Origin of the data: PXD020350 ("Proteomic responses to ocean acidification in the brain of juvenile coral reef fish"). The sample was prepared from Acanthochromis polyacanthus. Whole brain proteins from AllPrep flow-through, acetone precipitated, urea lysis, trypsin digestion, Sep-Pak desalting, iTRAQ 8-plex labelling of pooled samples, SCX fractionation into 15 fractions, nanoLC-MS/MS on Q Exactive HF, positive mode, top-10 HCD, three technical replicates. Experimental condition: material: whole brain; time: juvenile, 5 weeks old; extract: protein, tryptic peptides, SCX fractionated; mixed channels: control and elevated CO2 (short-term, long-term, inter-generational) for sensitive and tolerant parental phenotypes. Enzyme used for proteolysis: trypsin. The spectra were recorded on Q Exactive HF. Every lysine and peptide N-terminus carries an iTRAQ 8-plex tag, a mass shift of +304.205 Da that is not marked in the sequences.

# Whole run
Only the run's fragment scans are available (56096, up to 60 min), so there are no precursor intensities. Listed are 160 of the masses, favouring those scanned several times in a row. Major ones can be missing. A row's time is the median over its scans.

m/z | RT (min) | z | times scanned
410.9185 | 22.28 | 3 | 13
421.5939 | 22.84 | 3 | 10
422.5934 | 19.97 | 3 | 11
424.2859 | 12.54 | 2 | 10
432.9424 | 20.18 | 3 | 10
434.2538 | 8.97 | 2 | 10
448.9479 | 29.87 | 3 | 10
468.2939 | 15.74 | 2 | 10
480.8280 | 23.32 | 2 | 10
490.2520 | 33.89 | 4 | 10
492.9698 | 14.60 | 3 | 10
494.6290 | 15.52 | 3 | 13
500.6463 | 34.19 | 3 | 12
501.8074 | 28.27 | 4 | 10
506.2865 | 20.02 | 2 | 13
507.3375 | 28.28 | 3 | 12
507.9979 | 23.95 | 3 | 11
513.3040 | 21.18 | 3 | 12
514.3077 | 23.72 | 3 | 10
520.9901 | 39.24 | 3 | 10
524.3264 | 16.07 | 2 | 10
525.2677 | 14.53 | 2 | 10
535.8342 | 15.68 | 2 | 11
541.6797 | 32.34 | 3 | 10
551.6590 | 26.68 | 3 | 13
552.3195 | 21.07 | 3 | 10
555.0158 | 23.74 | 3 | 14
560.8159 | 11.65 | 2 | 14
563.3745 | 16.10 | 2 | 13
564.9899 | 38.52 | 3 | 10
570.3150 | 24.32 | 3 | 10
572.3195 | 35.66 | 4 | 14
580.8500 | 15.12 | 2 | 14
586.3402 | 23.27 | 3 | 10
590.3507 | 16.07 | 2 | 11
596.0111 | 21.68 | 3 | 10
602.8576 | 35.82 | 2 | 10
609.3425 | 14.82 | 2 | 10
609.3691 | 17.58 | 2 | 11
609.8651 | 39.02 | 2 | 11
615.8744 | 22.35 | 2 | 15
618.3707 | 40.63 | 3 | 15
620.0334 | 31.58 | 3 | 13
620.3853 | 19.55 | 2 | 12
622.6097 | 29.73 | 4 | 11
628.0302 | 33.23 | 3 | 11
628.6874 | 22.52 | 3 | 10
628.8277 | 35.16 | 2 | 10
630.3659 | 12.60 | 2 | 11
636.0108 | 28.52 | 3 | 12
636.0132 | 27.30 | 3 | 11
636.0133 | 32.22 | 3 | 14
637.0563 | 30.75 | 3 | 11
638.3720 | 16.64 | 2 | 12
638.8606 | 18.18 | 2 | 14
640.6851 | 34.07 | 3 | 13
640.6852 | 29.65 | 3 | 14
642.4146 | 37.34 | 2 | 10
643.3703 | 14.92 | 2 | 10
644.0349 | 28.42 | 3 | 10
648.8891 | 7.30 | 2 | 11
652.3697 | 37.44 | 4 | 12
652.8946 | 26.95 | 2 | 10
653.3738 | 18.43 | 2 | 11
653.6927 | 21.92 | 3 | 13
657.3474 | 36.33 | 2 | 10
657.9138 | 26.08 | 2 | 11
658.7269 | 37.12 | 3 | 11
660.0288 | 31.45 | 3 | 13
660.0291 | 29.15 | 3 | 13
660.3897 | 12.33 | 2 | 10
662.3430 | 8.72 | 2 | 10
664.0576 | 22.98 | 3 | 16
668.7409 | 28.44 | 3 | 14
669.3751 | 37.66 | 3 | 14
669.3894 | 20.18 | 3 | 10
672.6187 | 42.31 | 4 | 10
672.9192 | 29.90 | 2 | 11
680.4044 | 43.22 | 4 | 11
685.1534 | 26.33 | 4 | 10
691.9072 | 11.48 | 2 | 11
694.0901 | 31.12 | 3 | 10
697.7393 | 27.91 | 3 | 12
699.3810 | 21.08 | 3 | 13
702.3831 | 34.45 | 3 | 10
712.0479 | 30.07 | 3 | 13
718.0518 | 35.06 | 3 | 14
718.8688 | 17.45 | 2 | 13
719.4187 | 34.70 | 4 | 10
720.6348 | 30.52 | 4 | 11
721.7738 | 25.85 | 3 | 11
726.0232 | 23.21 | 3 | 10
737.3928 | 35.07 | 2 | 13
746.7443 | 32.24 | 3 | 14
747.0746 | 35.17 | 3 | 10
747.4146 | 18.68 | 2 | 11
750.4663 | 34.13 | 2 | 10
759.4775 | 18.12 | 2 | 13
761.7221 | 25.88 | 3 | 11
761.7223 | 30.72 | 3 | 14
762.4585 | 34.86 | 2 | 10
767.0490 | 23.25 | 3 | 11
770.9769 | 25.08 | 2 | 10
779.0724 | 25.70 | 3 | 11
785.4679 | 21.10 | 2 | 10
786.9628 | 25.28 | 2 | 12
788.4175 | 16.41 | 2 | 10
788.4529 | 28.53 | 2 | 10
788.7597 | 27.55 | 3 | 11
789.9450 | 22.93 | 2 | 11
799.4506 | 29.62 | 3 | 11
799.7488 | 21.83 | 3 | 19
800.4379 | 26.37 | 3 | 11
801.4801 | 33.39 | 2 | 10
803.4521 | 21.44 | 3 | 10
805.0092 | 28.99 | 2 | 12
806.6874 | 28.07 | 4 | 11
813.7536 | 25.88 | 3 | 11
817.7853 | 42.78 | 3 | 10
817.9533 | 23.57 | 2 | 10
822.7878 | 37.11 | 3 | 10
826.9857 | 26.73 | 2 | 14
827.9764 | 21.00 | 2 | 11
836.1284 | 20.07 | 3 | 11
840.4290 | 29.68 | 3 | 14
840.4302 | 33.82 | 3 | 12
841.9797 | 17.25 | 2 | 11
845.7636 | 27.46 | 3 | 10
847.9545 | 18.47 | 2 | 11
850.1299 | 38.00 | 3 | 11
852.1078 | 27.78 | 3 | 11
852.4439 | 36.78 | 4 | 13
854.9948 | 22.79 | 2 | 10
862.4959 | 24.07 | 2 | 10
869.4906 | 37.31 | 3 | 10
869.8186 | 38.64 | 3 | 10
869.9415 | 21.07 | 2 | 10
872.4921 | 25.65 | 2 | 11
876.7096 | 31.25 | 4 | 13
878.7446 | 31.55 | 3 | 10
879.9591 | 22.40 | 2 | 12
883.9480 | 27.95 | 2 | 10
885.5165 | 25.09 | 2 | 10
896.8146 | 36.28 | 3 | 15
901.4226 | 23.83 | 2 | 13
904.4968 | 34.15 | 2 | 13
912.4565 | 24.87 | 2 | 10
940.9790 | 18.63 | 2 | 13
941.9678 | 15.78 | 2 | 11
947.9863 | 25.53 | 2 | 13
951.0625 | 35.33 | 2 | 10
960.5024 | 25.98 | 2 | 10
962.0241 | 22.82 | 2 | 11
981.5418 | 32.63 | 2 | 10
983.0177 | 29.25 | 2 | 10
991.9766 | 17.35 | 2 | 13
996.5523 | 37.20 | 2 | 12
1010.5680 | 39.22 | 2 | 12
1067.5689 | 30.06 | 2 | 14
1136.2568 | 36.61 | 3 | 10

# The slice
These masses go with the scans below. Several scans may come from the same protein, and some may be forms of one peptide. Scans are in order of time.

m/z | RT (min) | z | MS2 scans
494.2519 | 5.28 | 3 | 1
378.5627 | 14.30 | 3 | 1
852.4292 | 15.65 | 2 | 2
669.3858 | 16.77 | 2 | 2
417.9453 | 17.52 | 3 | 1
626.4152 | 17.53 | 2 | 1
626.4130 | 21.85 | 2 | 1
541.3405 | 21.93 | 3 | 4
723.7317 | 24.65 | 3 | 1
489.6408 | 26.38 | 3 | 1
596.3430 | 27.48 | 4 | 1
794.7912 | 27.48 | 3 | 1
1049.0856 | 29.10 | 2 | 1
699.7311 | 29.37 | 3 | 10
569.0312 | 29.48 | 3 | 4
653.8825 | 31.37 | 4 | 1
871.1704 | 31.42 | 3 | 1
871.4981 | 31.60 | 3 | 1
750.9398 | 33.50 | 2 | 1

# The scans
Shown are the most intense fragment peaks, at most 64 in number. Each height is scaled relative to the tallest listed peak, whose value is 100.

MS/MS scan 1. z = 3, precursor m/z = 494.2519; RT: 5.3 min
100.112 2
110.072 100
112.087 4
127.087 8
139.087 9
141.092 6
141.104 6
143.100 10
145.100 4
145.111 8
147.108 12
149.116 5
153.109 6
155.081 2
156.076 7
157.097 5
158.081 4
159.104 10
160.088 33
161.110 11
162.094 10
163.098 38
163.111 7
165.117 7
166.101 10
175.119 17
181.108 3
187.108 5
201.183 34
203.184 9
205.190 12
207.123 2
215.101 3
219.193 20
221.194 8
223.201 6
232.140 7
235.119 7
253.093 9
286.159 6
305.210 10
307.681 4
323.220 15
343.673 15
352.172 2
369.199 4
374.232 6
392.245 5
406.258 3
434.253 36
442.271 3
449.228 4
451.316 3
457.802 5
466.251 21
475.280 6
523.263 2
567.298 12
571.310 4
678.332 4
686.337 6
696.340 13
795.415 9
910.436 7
Identified fragments: y1 = 175.119, y2 = 232.140, y3 = 369.199, y4 = 466.251, y5 = 567.298, y6 = 696.340, y7 = 795.415, y8 = 910.436, b1 = 434.253, b2 = 571.310, b2++ = 286.159, b3 = 686.337, b3++ = 343.673, y3-NH3 = 352.172, y4-NH3 = 449.228, y6-H2O = 678.332, a1 = 406.258, internal DV-CO = 187.108, internal PH-CO = 207.123, internal DV = 215.101, internal PH = 235.119, internal HD = 253.093, imm. H = 110.072, imm. R-NH3 = 112.087, cleaved tag = 305.210
First choice: EHDVETPHGR
Confidence in the match: confident
Other possibilities: none

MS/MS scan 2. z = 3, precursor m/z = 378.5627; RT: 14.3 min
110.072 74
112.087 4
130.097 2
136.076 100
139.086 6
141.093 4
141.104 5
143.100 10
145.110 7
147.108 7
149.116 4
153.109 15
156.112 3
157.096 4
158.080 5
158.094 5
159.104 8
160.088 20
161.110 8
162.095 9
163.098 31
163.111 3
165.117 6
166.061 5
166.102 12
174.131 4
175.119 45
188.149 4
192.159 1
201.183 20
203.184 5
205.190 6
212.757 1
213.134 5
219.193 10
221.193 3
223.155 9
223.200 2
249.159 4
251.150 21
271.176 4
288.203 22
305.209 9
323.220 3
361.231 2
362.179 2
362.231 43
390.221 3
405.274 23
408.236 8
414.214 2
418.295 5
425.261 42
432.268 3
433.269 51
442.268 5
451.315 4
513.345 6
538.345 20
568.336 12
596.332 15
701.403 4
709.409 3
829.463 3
Identified fragments: y1 = 175.119, y2 = 288.203, y3 = 425.261, y3++ = 213.134, y4 = 538.345, y5 = 701.403, b1 = 362.231, b2 = 433.269, b3 = 596.332, b4 = 709.409, y1-NH3 = 158.094, y2-NH3 = 271.176, y3-NH3 = 408.236, a2 = 405.274, a3 = 568.336, internal IH-CO = 223.155, internal IH = 251.150, internal YIH = 414.214, imm. H = 110.072, imm. R-NH3 = 112.087, imm. Y = 136.076
First choice: GAYIHLR
Confidence in the match: confident
Other possibilities: none

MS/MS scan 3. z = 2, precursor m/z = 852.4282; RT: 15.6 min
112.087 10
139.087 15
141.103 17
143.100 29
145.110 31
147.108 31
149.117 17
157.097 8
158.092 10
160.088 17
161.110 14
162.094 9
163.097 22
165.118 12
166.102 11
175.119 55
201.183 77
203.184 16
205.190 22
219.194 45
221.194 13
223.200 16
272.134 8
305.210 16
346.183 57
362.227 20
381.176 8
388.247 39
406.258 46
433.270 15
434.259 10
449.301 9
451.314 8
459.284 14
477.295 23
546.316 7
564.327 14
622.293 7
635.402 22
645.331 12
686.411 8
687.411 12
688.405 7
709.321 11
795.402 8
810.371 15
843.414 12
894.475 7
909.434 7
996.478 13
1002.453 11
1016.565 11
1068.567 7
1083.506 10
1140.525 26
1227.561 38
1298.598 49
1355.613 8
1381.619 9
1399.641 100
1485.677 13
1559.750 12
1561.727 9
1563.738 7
Identified fragments: y1 = 175.119, y3 = 346.183, y5 = 622.293, y6 = 709.321, y7 = 810.371, y8 = 909.434, y9 = 996.478, y10 = 1083.506, y11 = 1140.525, y12 = 1227.561, y13 = 1298.598, b1 = 406.258, b2 = 477.295, b3 = 564.327, b6 = 795.402, b7 = 894.475, y1-NH3 = 158.092, y2-NH3 = 272.134, b2-H2O = 459.284, b3-H2O = 546.316, a2 = 449.301, parent-H2O++ = 843.414, imm. R-NH3 = 112.087, cleaved tag = 305.210
First choice: TASGSSVTSFEGNR
Confidence in the match: confident
Other possibilities: none

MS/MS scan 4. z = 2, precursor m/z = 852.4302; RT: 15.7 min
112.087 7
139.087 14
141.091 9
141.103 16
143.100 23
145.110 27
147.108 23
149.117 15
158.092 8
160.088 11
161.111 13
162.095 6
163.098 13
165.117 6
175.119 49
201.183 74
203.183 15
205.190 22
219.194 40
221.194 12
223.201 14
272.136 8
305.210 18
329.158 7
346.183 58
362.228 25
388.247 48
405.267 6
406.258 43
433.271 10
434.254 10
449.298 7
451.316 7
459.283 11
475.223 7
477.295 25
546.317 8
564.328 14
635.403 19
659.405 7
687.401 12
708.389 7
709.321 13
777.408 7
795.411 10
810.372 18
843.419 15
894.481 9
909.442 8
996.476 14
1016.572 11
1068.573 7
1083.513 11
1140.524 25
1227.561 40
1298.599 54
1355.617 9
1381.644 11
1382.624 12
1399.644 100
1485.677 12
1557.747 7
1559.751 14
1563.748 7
The same precursor as scan 3 and at about the same time. The peaks in common include scan 3's y6, y7, y8, y9, y10, y11, y12 and y13.
Identified fragments: y1 = 175.119, y3 = 346.183, y4 = 475.223, y6 = 709.321, y7 = 810.372, y8 = 909.442, y9 = 996.476, y10 = 1083.513, y11 = 1140.524, y12 = 1227.561, y13 = 1298.599, b1 = 406.258, b2 = 477.295, b3 = 564.328, b5 = 708.389, b6 = 795.411, b7 = 894.481, y1-NH3 = 158.092, y2-NH3 = 272.136, y3-NH3 = 329.158, b2-H2O = 459.283, b3-H2O = 546.317, b6-H2O = 777.408, a2 = 449.298, parent-H2O++ = 843.419, imm. R-NH3 = 112.087, cleaved tag = 305.210
First choice: TASGSSVTSFEGNR
Confidence in the match: confident
Other possibilities: none

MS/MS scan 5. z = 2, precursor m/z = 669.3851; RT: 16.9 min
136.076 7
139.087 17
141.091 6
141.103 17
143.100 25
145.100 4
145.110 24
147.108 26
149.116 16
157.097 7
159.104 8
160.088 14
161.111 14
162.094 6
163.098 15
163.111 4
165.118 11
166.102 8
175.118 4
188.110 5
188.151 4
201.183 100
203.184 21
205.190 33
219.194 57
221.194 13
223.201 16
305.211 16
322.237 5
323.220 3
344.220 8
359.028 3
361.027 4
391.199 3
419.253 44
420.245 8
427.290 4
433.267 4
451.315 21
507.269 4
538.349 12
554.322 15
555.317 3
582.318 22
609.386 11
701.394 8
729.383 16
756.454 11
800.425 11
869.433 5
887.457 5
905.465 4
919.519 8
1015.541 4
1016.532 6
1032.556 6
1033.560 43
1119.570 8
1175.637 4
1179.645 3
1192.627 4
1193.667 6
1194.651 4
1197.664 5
Identified fragments: nothing assigned
First choice: not identified

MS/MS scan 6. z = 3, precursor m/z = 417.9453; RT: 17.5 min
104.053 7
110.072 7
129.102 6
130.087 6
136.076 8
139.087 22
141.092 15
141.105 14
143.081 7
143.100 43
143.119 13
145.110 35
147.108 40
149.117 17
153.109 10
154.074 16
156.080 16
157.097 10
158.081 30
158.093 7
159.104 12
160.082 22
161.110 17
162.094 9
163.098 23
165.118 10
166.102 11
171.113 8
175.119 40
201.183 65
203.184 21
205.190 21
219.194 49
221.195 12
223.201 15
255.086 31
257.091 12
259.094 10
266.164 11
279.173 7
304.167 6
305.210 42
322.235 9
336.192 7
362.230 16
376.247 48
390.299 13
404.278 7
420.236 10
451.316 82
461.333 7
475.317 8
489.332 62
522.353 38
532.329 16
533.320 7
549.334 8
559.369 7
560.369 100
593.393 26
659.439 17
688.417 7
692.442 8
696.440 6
Identified fragments: y1 = 451.316, y2 = 522.353, b1 = 376.247, b2 = 489.332, b3 = 560.369, a2 = 461.333, cleaved tag = 305.210
First choice: ALALGAK
Confidence in the match: possible
Other possibilities: ALAIGAK (possible)

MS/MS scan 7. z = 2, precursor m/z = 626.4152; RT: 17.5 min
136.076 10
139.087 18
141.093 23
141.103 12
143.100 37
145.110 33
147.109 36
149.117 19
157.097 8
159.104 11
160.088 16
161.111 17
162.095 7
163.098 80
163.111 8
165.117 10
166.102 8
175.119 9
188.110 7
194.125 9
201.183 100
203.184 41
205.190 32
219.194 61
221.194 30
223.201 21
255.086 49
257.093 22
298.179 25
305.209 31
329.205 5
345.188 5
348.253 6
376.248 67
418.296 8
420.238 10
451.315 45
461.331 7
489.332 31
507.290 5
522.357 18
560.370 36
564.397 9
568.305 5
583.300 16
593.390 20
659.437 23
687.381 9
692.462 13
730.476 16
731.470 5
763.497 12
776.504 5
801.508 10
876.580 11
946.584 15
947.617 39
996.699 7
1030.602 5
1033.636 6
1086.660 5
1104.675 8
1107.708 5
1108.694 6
Identified fragments: y1 = 451.315, y2 = 522.357, y4 = 692.462, y5 = 763.497, y6 = 876.580, b1 = 376.248, b2 = 489.332, b3 = 560.370, b5 = 730.476, b6 = 801.508, a1 = 348.253, a2 = 461.331, cleaved tag = 305.209
First choice: ALALGAK
Confidence in the match: possible
Other possibilities: ALAIGAK (possible)

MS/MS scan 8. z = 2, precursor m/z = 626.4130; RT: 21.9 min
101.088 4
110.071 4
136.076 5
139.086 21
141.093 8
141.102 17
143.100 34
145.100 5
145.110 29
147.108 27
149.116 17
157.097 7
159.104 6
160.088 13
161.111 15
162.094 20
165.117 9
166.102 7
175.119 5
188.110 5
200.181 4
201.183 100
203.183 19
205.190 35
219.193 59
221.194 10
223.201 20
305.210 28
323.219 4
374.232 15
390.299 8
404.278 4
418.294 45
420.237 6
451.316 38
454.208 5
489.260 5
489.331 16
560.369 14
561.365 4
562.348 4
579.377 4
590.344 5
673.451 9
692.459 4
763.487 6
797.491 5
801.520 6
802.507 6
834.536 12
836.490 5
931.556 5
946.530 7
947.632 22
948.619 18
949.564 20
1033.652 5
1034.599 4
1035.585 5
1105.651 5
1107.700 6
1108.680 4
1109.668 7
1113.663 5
Identified fragments: y1 = 451.316, y3 = 579.377, y4 = 692.459, y5 = 763.487, y6 = 834.536, b1 = 418.294, b2 = 489.331, b3 = 560.369, b4 = 673.451, b6 = 801.520, y3-H2O = 561.365, y3-NH3 = 562.348, a1 = 390.299, cleaved tag = 305.210
First choice: LAALGAK
Confidence in the match: unlikely
Other possibilities: ALALGAK (unlikely); ALAIGAK (unlikely)

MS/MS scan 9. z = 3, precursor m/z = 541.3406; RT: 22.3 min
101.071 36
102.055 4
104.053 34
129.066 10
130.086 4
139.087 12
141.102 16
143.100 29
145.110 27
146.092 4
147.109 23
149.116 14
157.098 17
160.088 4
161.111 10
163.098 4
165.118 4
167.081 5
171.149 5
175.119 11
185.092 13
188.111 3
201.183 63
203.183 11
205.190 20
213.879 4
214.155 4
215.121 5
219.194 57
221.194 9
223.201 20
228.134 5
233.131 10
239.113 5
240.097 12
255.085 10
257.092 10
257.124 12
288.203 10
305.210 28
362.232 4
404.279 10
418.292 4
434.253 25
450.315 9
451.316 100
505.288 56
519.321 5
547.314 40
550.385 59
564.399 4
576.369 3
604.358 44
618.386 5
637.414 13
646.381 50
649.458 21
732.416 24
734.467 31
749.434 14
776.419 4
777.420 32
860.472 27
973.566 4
Identified fragments: y1 = 451.316, y2 = 550.385, y3 = 649.458, b1 = 434.253, b2 = 505.288, b3 = 604.358, b4 = 732.416, b5 = 860.472, b6 = 973.566, a3 = 576.369, imm. Q = 101.071, imm. E = 102.055, cleaved tag = 305.210
First choice: EAVQQLVVK
Confidence in the match: confident
Other possibilities: none

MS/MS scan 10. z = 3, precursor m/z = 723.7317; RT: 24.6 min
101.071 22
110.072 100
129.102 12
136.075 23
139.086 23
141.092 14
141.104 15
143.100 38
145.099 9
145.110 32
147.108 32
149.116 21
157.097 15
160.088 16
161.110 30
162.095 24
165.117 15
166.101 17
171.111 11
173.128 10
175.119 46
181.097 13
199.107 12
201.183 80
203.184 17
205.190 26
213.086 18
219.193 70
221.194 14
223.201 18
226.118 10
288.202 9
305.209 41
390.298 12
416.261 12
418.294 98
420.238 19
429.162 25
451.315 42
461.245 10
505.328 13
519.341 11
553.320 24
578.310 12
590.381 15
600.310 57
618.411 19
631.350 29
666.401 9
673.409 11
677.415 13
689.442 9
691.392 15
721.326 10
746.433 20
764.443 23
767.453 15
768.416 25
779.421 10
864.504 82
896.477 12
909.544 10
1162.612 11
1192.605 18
Identified fragments: y1 = 175.119, y2 = 288.202, y3 = 416.261, y4 = 553.320, y5 = 666.401, y6 = 767.453, y7 = 864.504, b1 = 418.294, b2 = 519.341, b3 = 590.381, b4 = 677.415, b5 = 764.443, b9 = 1192.605, b5-H2O = 746.433, a1 = 390.298, internal PDTD = 429.162, imm. Q = 101.071, imm. H = 110.072
First choice: ITASSPDTDLPTIHQLR
Confidence in the match: confident
Other possibilities: none

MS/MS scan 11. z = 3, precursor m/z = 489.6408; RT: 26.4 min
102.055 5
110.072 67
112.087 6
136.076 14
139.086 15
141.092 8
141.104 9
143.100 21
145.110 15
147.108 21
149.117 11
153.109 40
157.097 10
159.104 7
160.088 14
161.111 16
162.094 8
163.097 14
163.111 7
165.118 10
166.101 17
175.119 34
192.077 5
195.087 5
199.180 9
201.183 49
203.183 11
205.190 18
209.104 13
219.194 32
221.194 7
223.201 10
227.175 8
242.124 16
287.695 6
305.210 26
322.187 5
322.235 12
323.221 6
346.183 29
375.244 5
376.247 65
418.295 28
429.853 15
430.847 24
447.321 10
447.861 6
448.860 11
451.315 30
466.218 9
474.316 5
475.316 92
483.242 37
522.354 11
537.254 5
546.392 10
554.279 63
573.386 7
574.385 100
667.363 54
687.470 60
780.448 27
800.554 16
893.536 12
Identified fragments: y1 = 175.119, y3 = 346.183, y4 = 483.242, y4++ = 242.124, y5 = 554.279, y6 = 667.363, y7 = 780.448, y8 = 893.536, b1 = 376.247, b2 = 475.316, b3 = 574.385, b4 = 687.470, b5 = 800.554, y4-NH3 = 466.218, y5-NH3 = 537.254, a2 = 447.321, a3 = 546.392, internal HG = 195.087, internal LL-CO = 199.180, internal AH = 209.104, internal LL = 227.175, internal LAH = 322.187, imm. H = 110.072, imm. R-NH3 = 112.087, cleaved tag = 305.210
First choice: AVVLLLAHGNR
Confidence in the match: confident
Other possibilities: none

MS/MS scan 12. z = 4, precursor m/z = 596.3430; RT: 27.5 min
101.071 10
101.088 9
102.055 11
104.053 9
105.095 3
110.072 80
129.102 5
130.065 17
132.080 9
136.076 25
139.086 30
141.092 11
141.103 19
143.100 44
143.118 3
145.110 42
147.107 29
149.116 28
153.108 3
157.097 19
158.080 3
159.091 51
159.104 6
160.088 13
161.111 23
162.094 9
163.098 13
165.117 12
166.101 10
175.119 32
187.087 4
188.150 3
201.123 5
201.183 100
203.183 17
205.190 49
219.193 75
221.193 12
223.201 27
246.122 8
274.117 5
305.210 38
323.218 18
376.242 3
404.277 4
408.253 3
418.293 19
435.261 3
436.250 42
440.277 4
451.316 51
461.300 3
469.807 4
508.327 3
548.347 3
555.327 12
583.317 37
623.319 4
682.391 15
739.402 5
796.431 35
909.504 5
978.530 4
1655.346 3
Identified fragments: y1 = 451.316, b1 = 436.250, b2 = 583.317, b3 = 682.391, b4 = 739.402, b5 = 796.431, b6 = 909.504, b7-H2O = 978.530, a1 = 408.253, a2 = 555.327, imm. M = 104.053, imm. W = 159.091, cleaved tag = 305.210
First choice: MFVGGLSWDTTKK
Confidence in the match: confident
Other possibilities: none

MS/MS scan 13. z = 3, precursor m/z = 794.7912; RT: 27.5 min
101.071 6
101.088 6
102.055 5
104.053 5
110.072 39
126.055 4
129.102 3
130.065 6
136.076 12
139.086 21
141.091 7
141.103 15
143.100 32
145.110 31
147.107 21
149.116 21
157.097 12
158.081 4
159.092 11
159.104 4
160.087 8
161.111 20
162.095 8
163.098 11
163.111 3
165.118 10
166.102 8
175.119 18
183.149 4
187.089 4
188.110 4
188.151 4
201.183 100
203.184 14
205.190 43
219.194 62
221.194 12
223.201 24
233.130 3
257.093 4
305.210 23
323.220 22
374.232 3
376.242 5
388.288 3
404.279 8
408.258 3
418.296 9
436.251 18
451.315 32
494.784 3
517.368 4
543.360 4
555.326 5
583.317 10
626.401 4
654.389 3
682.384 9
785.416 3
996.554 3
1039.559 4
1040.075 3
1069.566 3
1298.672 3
The same neutral mass as scan 12, at another charge and at about the same time. Recurring here: scan 12's b1, b2, b3 and y1.
Identified fragments: y1 = 451.315, y4++ = 543.360, b1 = 436.251, b2 = 583.317, b3 = 682.384, b7 = 996.554, a1 = 408.258, a2 = 555.326, a3 = 654.389, imm. M = 104.053, imm. W = 159.092, cleaved tag = 305.210
First choice: MFVGGLSWDTTKK
Confidence in the match: probable
Other possibilities: none

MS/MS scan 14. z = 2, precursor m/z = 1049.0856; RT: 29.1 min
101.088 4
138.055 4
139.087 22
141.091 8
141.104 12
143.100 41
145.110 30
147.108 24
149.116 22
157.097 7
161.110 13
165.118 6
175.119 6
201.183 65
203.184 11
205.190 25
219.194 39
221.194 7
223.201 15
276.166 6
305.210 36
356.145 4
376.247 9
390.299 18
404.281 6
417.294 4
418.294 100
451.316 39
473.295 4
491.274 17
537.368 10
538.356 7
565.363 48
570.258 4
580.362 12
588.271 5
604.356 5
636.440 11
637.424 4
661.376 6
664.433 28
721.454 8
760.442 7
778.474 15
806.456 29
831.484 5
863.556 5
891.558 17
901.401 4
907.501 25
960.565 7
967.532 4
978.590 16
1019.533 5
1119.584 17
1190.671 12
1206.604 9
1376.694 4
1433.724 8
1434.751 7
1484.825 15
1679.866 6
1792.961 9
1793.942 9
Identified fragments: y1 = 451.316, y2 = 580.362, y4 = 806.456, y5 = 907.501, y7 = 1119.584, y8 = 1206.604, y11 = 1433.724, y13 = 1679.866, b1 = 418.294, b2 = 565.363, b3 = 664.433, b4 = 721.454, b5 = 778.474, b6 = 891.558, b7 = 978.590, b9 = 1190.671, b7-H2O = 960.565, a1 = 390.299, a2 = 537.368, a3 = 636.440, internal VG = 157.097, internal PEE = 356.145, cleaved tag = 305.210
First choice: IFVGGLSPDTPEEK
Confidence in the match: confident
Other possibilities: none
Further peaks fit a co-eluting peptide: ADIGVAMGIAGSDVSK (2+, m/z 1050.08): b2 = 491.274, b3 = 604.356, b4 = 661.376, b6 = 831.484, y7 = 967.532

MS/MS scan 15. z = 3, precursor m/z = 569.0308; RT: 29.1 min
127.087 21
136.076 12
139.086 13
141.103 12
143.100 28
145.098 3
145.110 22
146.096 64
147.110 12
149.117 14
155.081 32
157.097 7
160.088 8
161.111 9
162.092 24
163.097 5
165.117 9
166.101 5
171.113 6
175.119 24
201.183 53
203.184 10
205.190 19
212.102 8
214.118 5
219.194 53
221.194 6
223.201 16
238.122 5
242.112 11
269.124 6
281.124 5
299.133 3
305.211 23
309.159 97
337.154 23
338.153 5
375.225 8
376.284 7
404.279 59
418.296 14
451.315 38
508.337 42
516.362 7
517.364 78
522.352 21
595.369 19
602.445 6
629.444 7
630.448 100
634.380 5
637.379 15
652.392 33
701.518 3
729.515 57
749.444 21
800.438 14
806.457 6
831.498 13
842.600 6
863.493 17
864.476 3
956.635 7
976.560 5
Identified fragments: nothing assigned
First choice: unidentified

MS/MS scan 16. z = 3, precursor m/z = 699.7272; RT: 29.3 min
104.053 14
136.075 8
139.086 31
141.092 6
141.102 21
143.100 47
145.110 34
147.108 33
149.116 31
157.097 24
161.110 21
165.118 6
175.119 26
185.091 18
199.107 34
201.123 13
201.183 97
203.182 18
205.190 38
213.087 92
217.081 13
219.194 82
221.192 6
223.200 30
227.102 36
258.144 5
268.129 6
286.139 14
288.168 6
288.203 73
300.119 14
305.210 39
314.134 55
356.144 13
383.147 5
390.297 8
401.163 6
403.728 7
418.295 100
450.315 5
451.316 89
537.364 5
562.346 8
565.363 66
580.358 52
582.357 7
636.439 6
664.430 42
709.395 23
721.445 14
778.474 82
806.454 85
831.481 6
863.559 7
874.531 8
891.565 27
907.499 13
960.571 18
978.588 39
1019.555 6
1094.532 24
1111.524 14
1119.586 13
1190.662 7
The same neutral mass as scan 14, at another charge and at about the same time. The peaks in common include scan 14's b6, b7, b9, y1, y2, y4, y5 and y7.
Identified fragments: y1 = 451.316, y2 = 580.358, y3 = 709.395, y4 = 806.454, y4++ = 403.728, y5 = 907.499, y7 = 1119.586, b1 = 418.295, b2 = 565.363, b3 = 664.430, b4 = 721.445, b5 = 778.474, b6 = 891.565, b7 = 978.588, b9 = 1190.662, y2-H2O = 562.346, b7-H2O = 960.571, a1 = 390.297, a2 = 537.364, a3 = 636.439, a6 = 863.559, internal GLS = 258.144, internal SPD = 300.119, internal PDT = 314.134, internal PEE = 356.144, internal SPDT = 401.163, cleaved tag = 305.210
First choice: IFVGGLSPDTPEEK
Confidence in the match: confident
Other possibilities: none

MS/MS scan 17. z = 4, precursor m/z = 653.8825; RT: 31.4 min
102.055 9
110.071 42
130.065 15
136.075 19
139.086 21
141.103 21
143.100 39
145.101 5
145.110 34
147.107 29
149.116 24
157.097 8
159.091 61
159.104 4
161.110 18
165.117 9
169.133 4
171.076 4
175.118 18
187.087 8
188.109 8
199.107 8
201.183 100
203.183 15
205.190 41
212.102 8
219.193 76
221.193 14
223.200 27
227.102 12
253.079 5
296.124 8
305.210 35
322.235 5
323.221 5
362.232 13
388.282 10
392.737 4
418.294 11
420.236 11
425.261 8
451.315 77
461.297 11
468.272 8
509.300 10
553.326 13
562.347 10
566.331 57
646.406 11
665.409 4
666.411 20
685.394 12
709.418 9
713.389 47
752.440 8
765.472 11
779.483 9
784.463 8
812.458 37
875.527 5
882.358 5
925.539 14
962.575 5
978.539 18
Identified fragments: y1 = 451.315, y3 = 665.409, y4 = 752.440, y6 = 978.539, b1 = 362.232, b2 = 509.300, b4 = 713.389, b5 = 812.458, b6 = 925.539, a4 = 685.394, a5 = 784.463, internal FKE = 709.418, imm. E = 102.055, cleaved tag = 305.210, y3 isotope = 666.411
First choice: GFGFVLFKEPESVDK at M+1
Confidence in the match: confident
Other possibilities: none

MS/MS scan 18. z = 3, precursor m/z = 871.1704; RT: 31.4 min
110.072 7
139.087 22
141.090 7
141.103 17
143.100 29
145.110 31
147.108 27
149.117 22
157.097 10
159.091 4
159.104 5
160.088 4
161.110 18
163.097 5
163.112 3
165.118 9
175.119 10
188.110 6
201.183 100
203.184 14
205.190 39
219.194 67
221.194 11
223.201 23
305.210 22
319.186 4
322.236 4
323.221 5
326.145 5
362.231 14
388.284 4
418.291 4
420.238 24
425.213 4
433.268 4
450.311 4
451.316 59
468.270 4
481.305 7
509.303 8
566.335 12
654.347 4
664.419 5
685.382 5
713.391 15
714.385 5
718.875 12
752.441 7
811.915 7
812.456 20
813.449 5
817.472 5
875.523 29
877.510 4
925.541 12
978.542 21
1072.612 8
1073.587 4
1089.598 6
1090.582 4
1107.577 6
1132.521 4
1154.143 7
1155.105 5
Identified fragments: y1 = 451.316, y2 = 566.335, y4 = 752.441, y6 = 978.542, y7 = 1107.577, b1 = 362.231, b2 = 509.303, b4 = 713.391, b5 = 812.456, b6 = 925.541, b7 = 1072.612, b9++ = 817.472, a2 = 481.305, cleaved tag = 305.210
First choice: GFGFVLFKEPESVDK
Confidence in the match: confident
Other possibilities: none

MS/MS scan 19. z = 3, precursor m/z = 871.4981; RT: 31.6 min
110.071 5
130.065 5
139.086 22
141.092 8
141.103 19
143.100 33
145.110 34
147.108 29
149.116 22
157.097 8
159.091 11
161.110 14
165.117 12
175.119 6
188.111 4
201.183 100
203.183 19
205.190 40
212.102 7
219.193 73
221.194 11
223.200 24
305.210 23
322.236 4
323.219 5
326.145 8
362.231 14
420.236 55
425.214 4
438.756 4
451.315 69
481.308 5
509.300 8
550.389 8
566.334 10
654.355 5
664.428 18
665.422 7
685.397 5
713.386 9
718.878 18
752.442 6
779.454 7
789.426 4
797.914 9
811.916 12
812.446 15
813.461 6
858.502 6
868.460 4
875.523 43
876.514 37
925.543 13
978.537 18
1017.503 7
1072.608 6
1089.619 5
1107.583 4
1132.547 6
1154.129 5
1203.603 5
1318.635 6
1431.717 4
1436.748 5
Identified fragments: y1 = 451.315, y3 = 665.422, y4 = 752.442, y6 = 978.537, y7 = 1107.583, b1 = 362.231, b2 = 509.300, b3 = 566.334, b4 = 713.386, b5 = 812.446, b6 = 925.543, b7 = 1072.608, a2 = 481.308, a4 = 685.397, cleaved tag = 305.210
First choice: GFGFVLFKEPESVDK at M+1
Confidence in the match: confident
Other possibilities: none

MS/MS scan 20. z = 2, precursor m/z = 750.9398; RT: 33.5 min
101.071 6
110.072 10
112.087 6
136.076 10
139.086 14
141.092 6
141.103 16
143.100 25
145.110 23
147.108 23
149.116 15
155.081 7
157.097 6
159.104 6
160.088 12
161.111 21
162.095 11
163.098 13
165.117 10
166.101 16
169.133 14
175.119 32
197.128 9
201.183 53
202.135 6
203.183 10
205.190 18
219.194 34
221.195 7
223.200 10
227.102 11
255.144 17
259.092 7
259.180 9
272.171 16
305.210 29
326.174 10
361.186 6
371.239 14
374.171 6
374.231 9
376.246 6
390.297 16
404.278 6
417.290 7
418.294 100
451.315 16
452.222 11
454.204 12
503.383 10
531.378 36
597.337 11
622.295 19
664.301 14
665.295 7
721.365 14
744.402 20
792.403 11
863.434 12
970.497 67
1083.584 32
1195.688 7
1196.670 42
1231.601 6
Identified fragments: y1 = 175.119, y2 = 272.171, y3 = 371.239, y5 = 597.337, y6 = 744.402, y8 = 970.497, y9 = 1083.584, b1 = 418.294, b2 = 531.378, y2-NH3 = 255.144, a1 = 390.297, a2 = 503.383, internal PEF = 374.171, imm. R-NH3 = 112.087, cleaved tag = 305.210
First choice: LLPEFPEVPR
Confidence in the match: confident
Other possibilities: none

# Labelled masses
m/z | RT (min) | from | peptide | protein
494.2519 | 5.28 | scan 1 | EHDVETPHGR | N-myc downstream regulated 1a (A0A3Q1EKX5)
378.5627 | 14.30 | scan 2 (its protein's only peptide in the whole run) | GAYIHLR | Serine/threonine-protein phosphatase (A0A3Q1FYV1) (rests on one peptide)
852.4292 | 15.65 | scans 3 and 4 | TASGSSVTSFEGNR | N-myc downstream regulated 1a (A0A3Q1EKX5)
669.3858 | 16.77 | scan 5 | unknown | -
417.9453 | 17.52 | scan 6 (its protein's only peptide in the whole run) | ALALGAK (I or L uncertain) | (S)-2-hydroxy-acid oxidase (A0A3Q1G1K5) (rests on one peptide)
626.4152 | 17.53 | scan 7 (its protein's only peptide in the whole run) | ALALGAK (I or L uncertain) | (S)-2-hydroxy-acid oxidase (A0A3Q1G1K5) (rests on one peptide)
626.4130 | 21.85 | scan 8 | LAALGAK (only a guess) | -
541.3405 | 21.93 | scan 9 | EAVQQLVVK | N-myc downstream regulated 1a (A0A3Q1EKX5)
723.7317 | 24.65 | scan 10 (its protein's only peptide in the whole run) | ITASSPDTDLPTIHQLR | Pyrroline-5-carboxylate reductase (A0A3Q1FUI7) (rests on one peptide)
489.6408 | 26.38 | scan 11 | AVVLLLAHGNR | Arf-GAP with GTPase, ANK repeat and PH domain-containing protein 1 (A0A3Q1HJY0)
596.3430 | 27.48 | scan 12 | MFVGGLSWDTTKK | Heterogeneous nuclear ribonucleoprotein D (A0A3Q1ELF9)
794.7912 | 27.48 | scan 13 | MFVGGLSWDTTKK | Heterogeneous nuclear ribonucleoprotein D (A0A3Q1ELF9)
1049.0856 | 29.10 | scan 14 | IFVGGLSPDTPEEK | Heterogeneous nuclear ribonucleoprotein D (A0A3Q1ELF9)
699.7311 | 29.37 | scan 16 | IFVGGLSPDTPEEK | Heterogeneous nuclear ribonucleoprotein D (A0A3Q1ELF9)
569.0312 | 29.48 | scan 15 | unknown | -
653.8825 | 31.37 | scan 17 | GFGFVLFKEPESVDK at M+1 | Heterogeneous nuclear ribonucleoprotein D (A0A3Q1ELF9)
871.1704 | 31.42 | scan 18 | GFGFVLFKEPESVDK | Heterogeneous nuclear ribonucleoprotein D (A0A3Q1ELF9)
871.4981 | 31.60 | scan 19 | GFGFVLFKEPESVDK at M+1 | Heterogeneous nuclear ribonucleoprotein D (A0A3Q1ELF9)
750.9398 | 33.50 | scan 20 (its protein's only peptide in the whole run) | LLPEFPEVPR | dihydrofolate reductase (A0A3Q1FLB3) (rests on one peptide)

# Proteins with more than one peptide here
- Scans 1, 3, 4 and 9: 3 peptides of N-myc downstream regulated 1a (A0A3Q1EKX5). These scans cover residues 23-41 and 326-339 of its 404 residues.
- Scans 12, 13, 14, 16, 17, 18 and 19: 3 peptides of Heterogeneous nuclear ribonucleoprotein D (A0A3Q1ELF9). These scans cover residues 58-70, 98-112 and 143-156 of its 317 residues.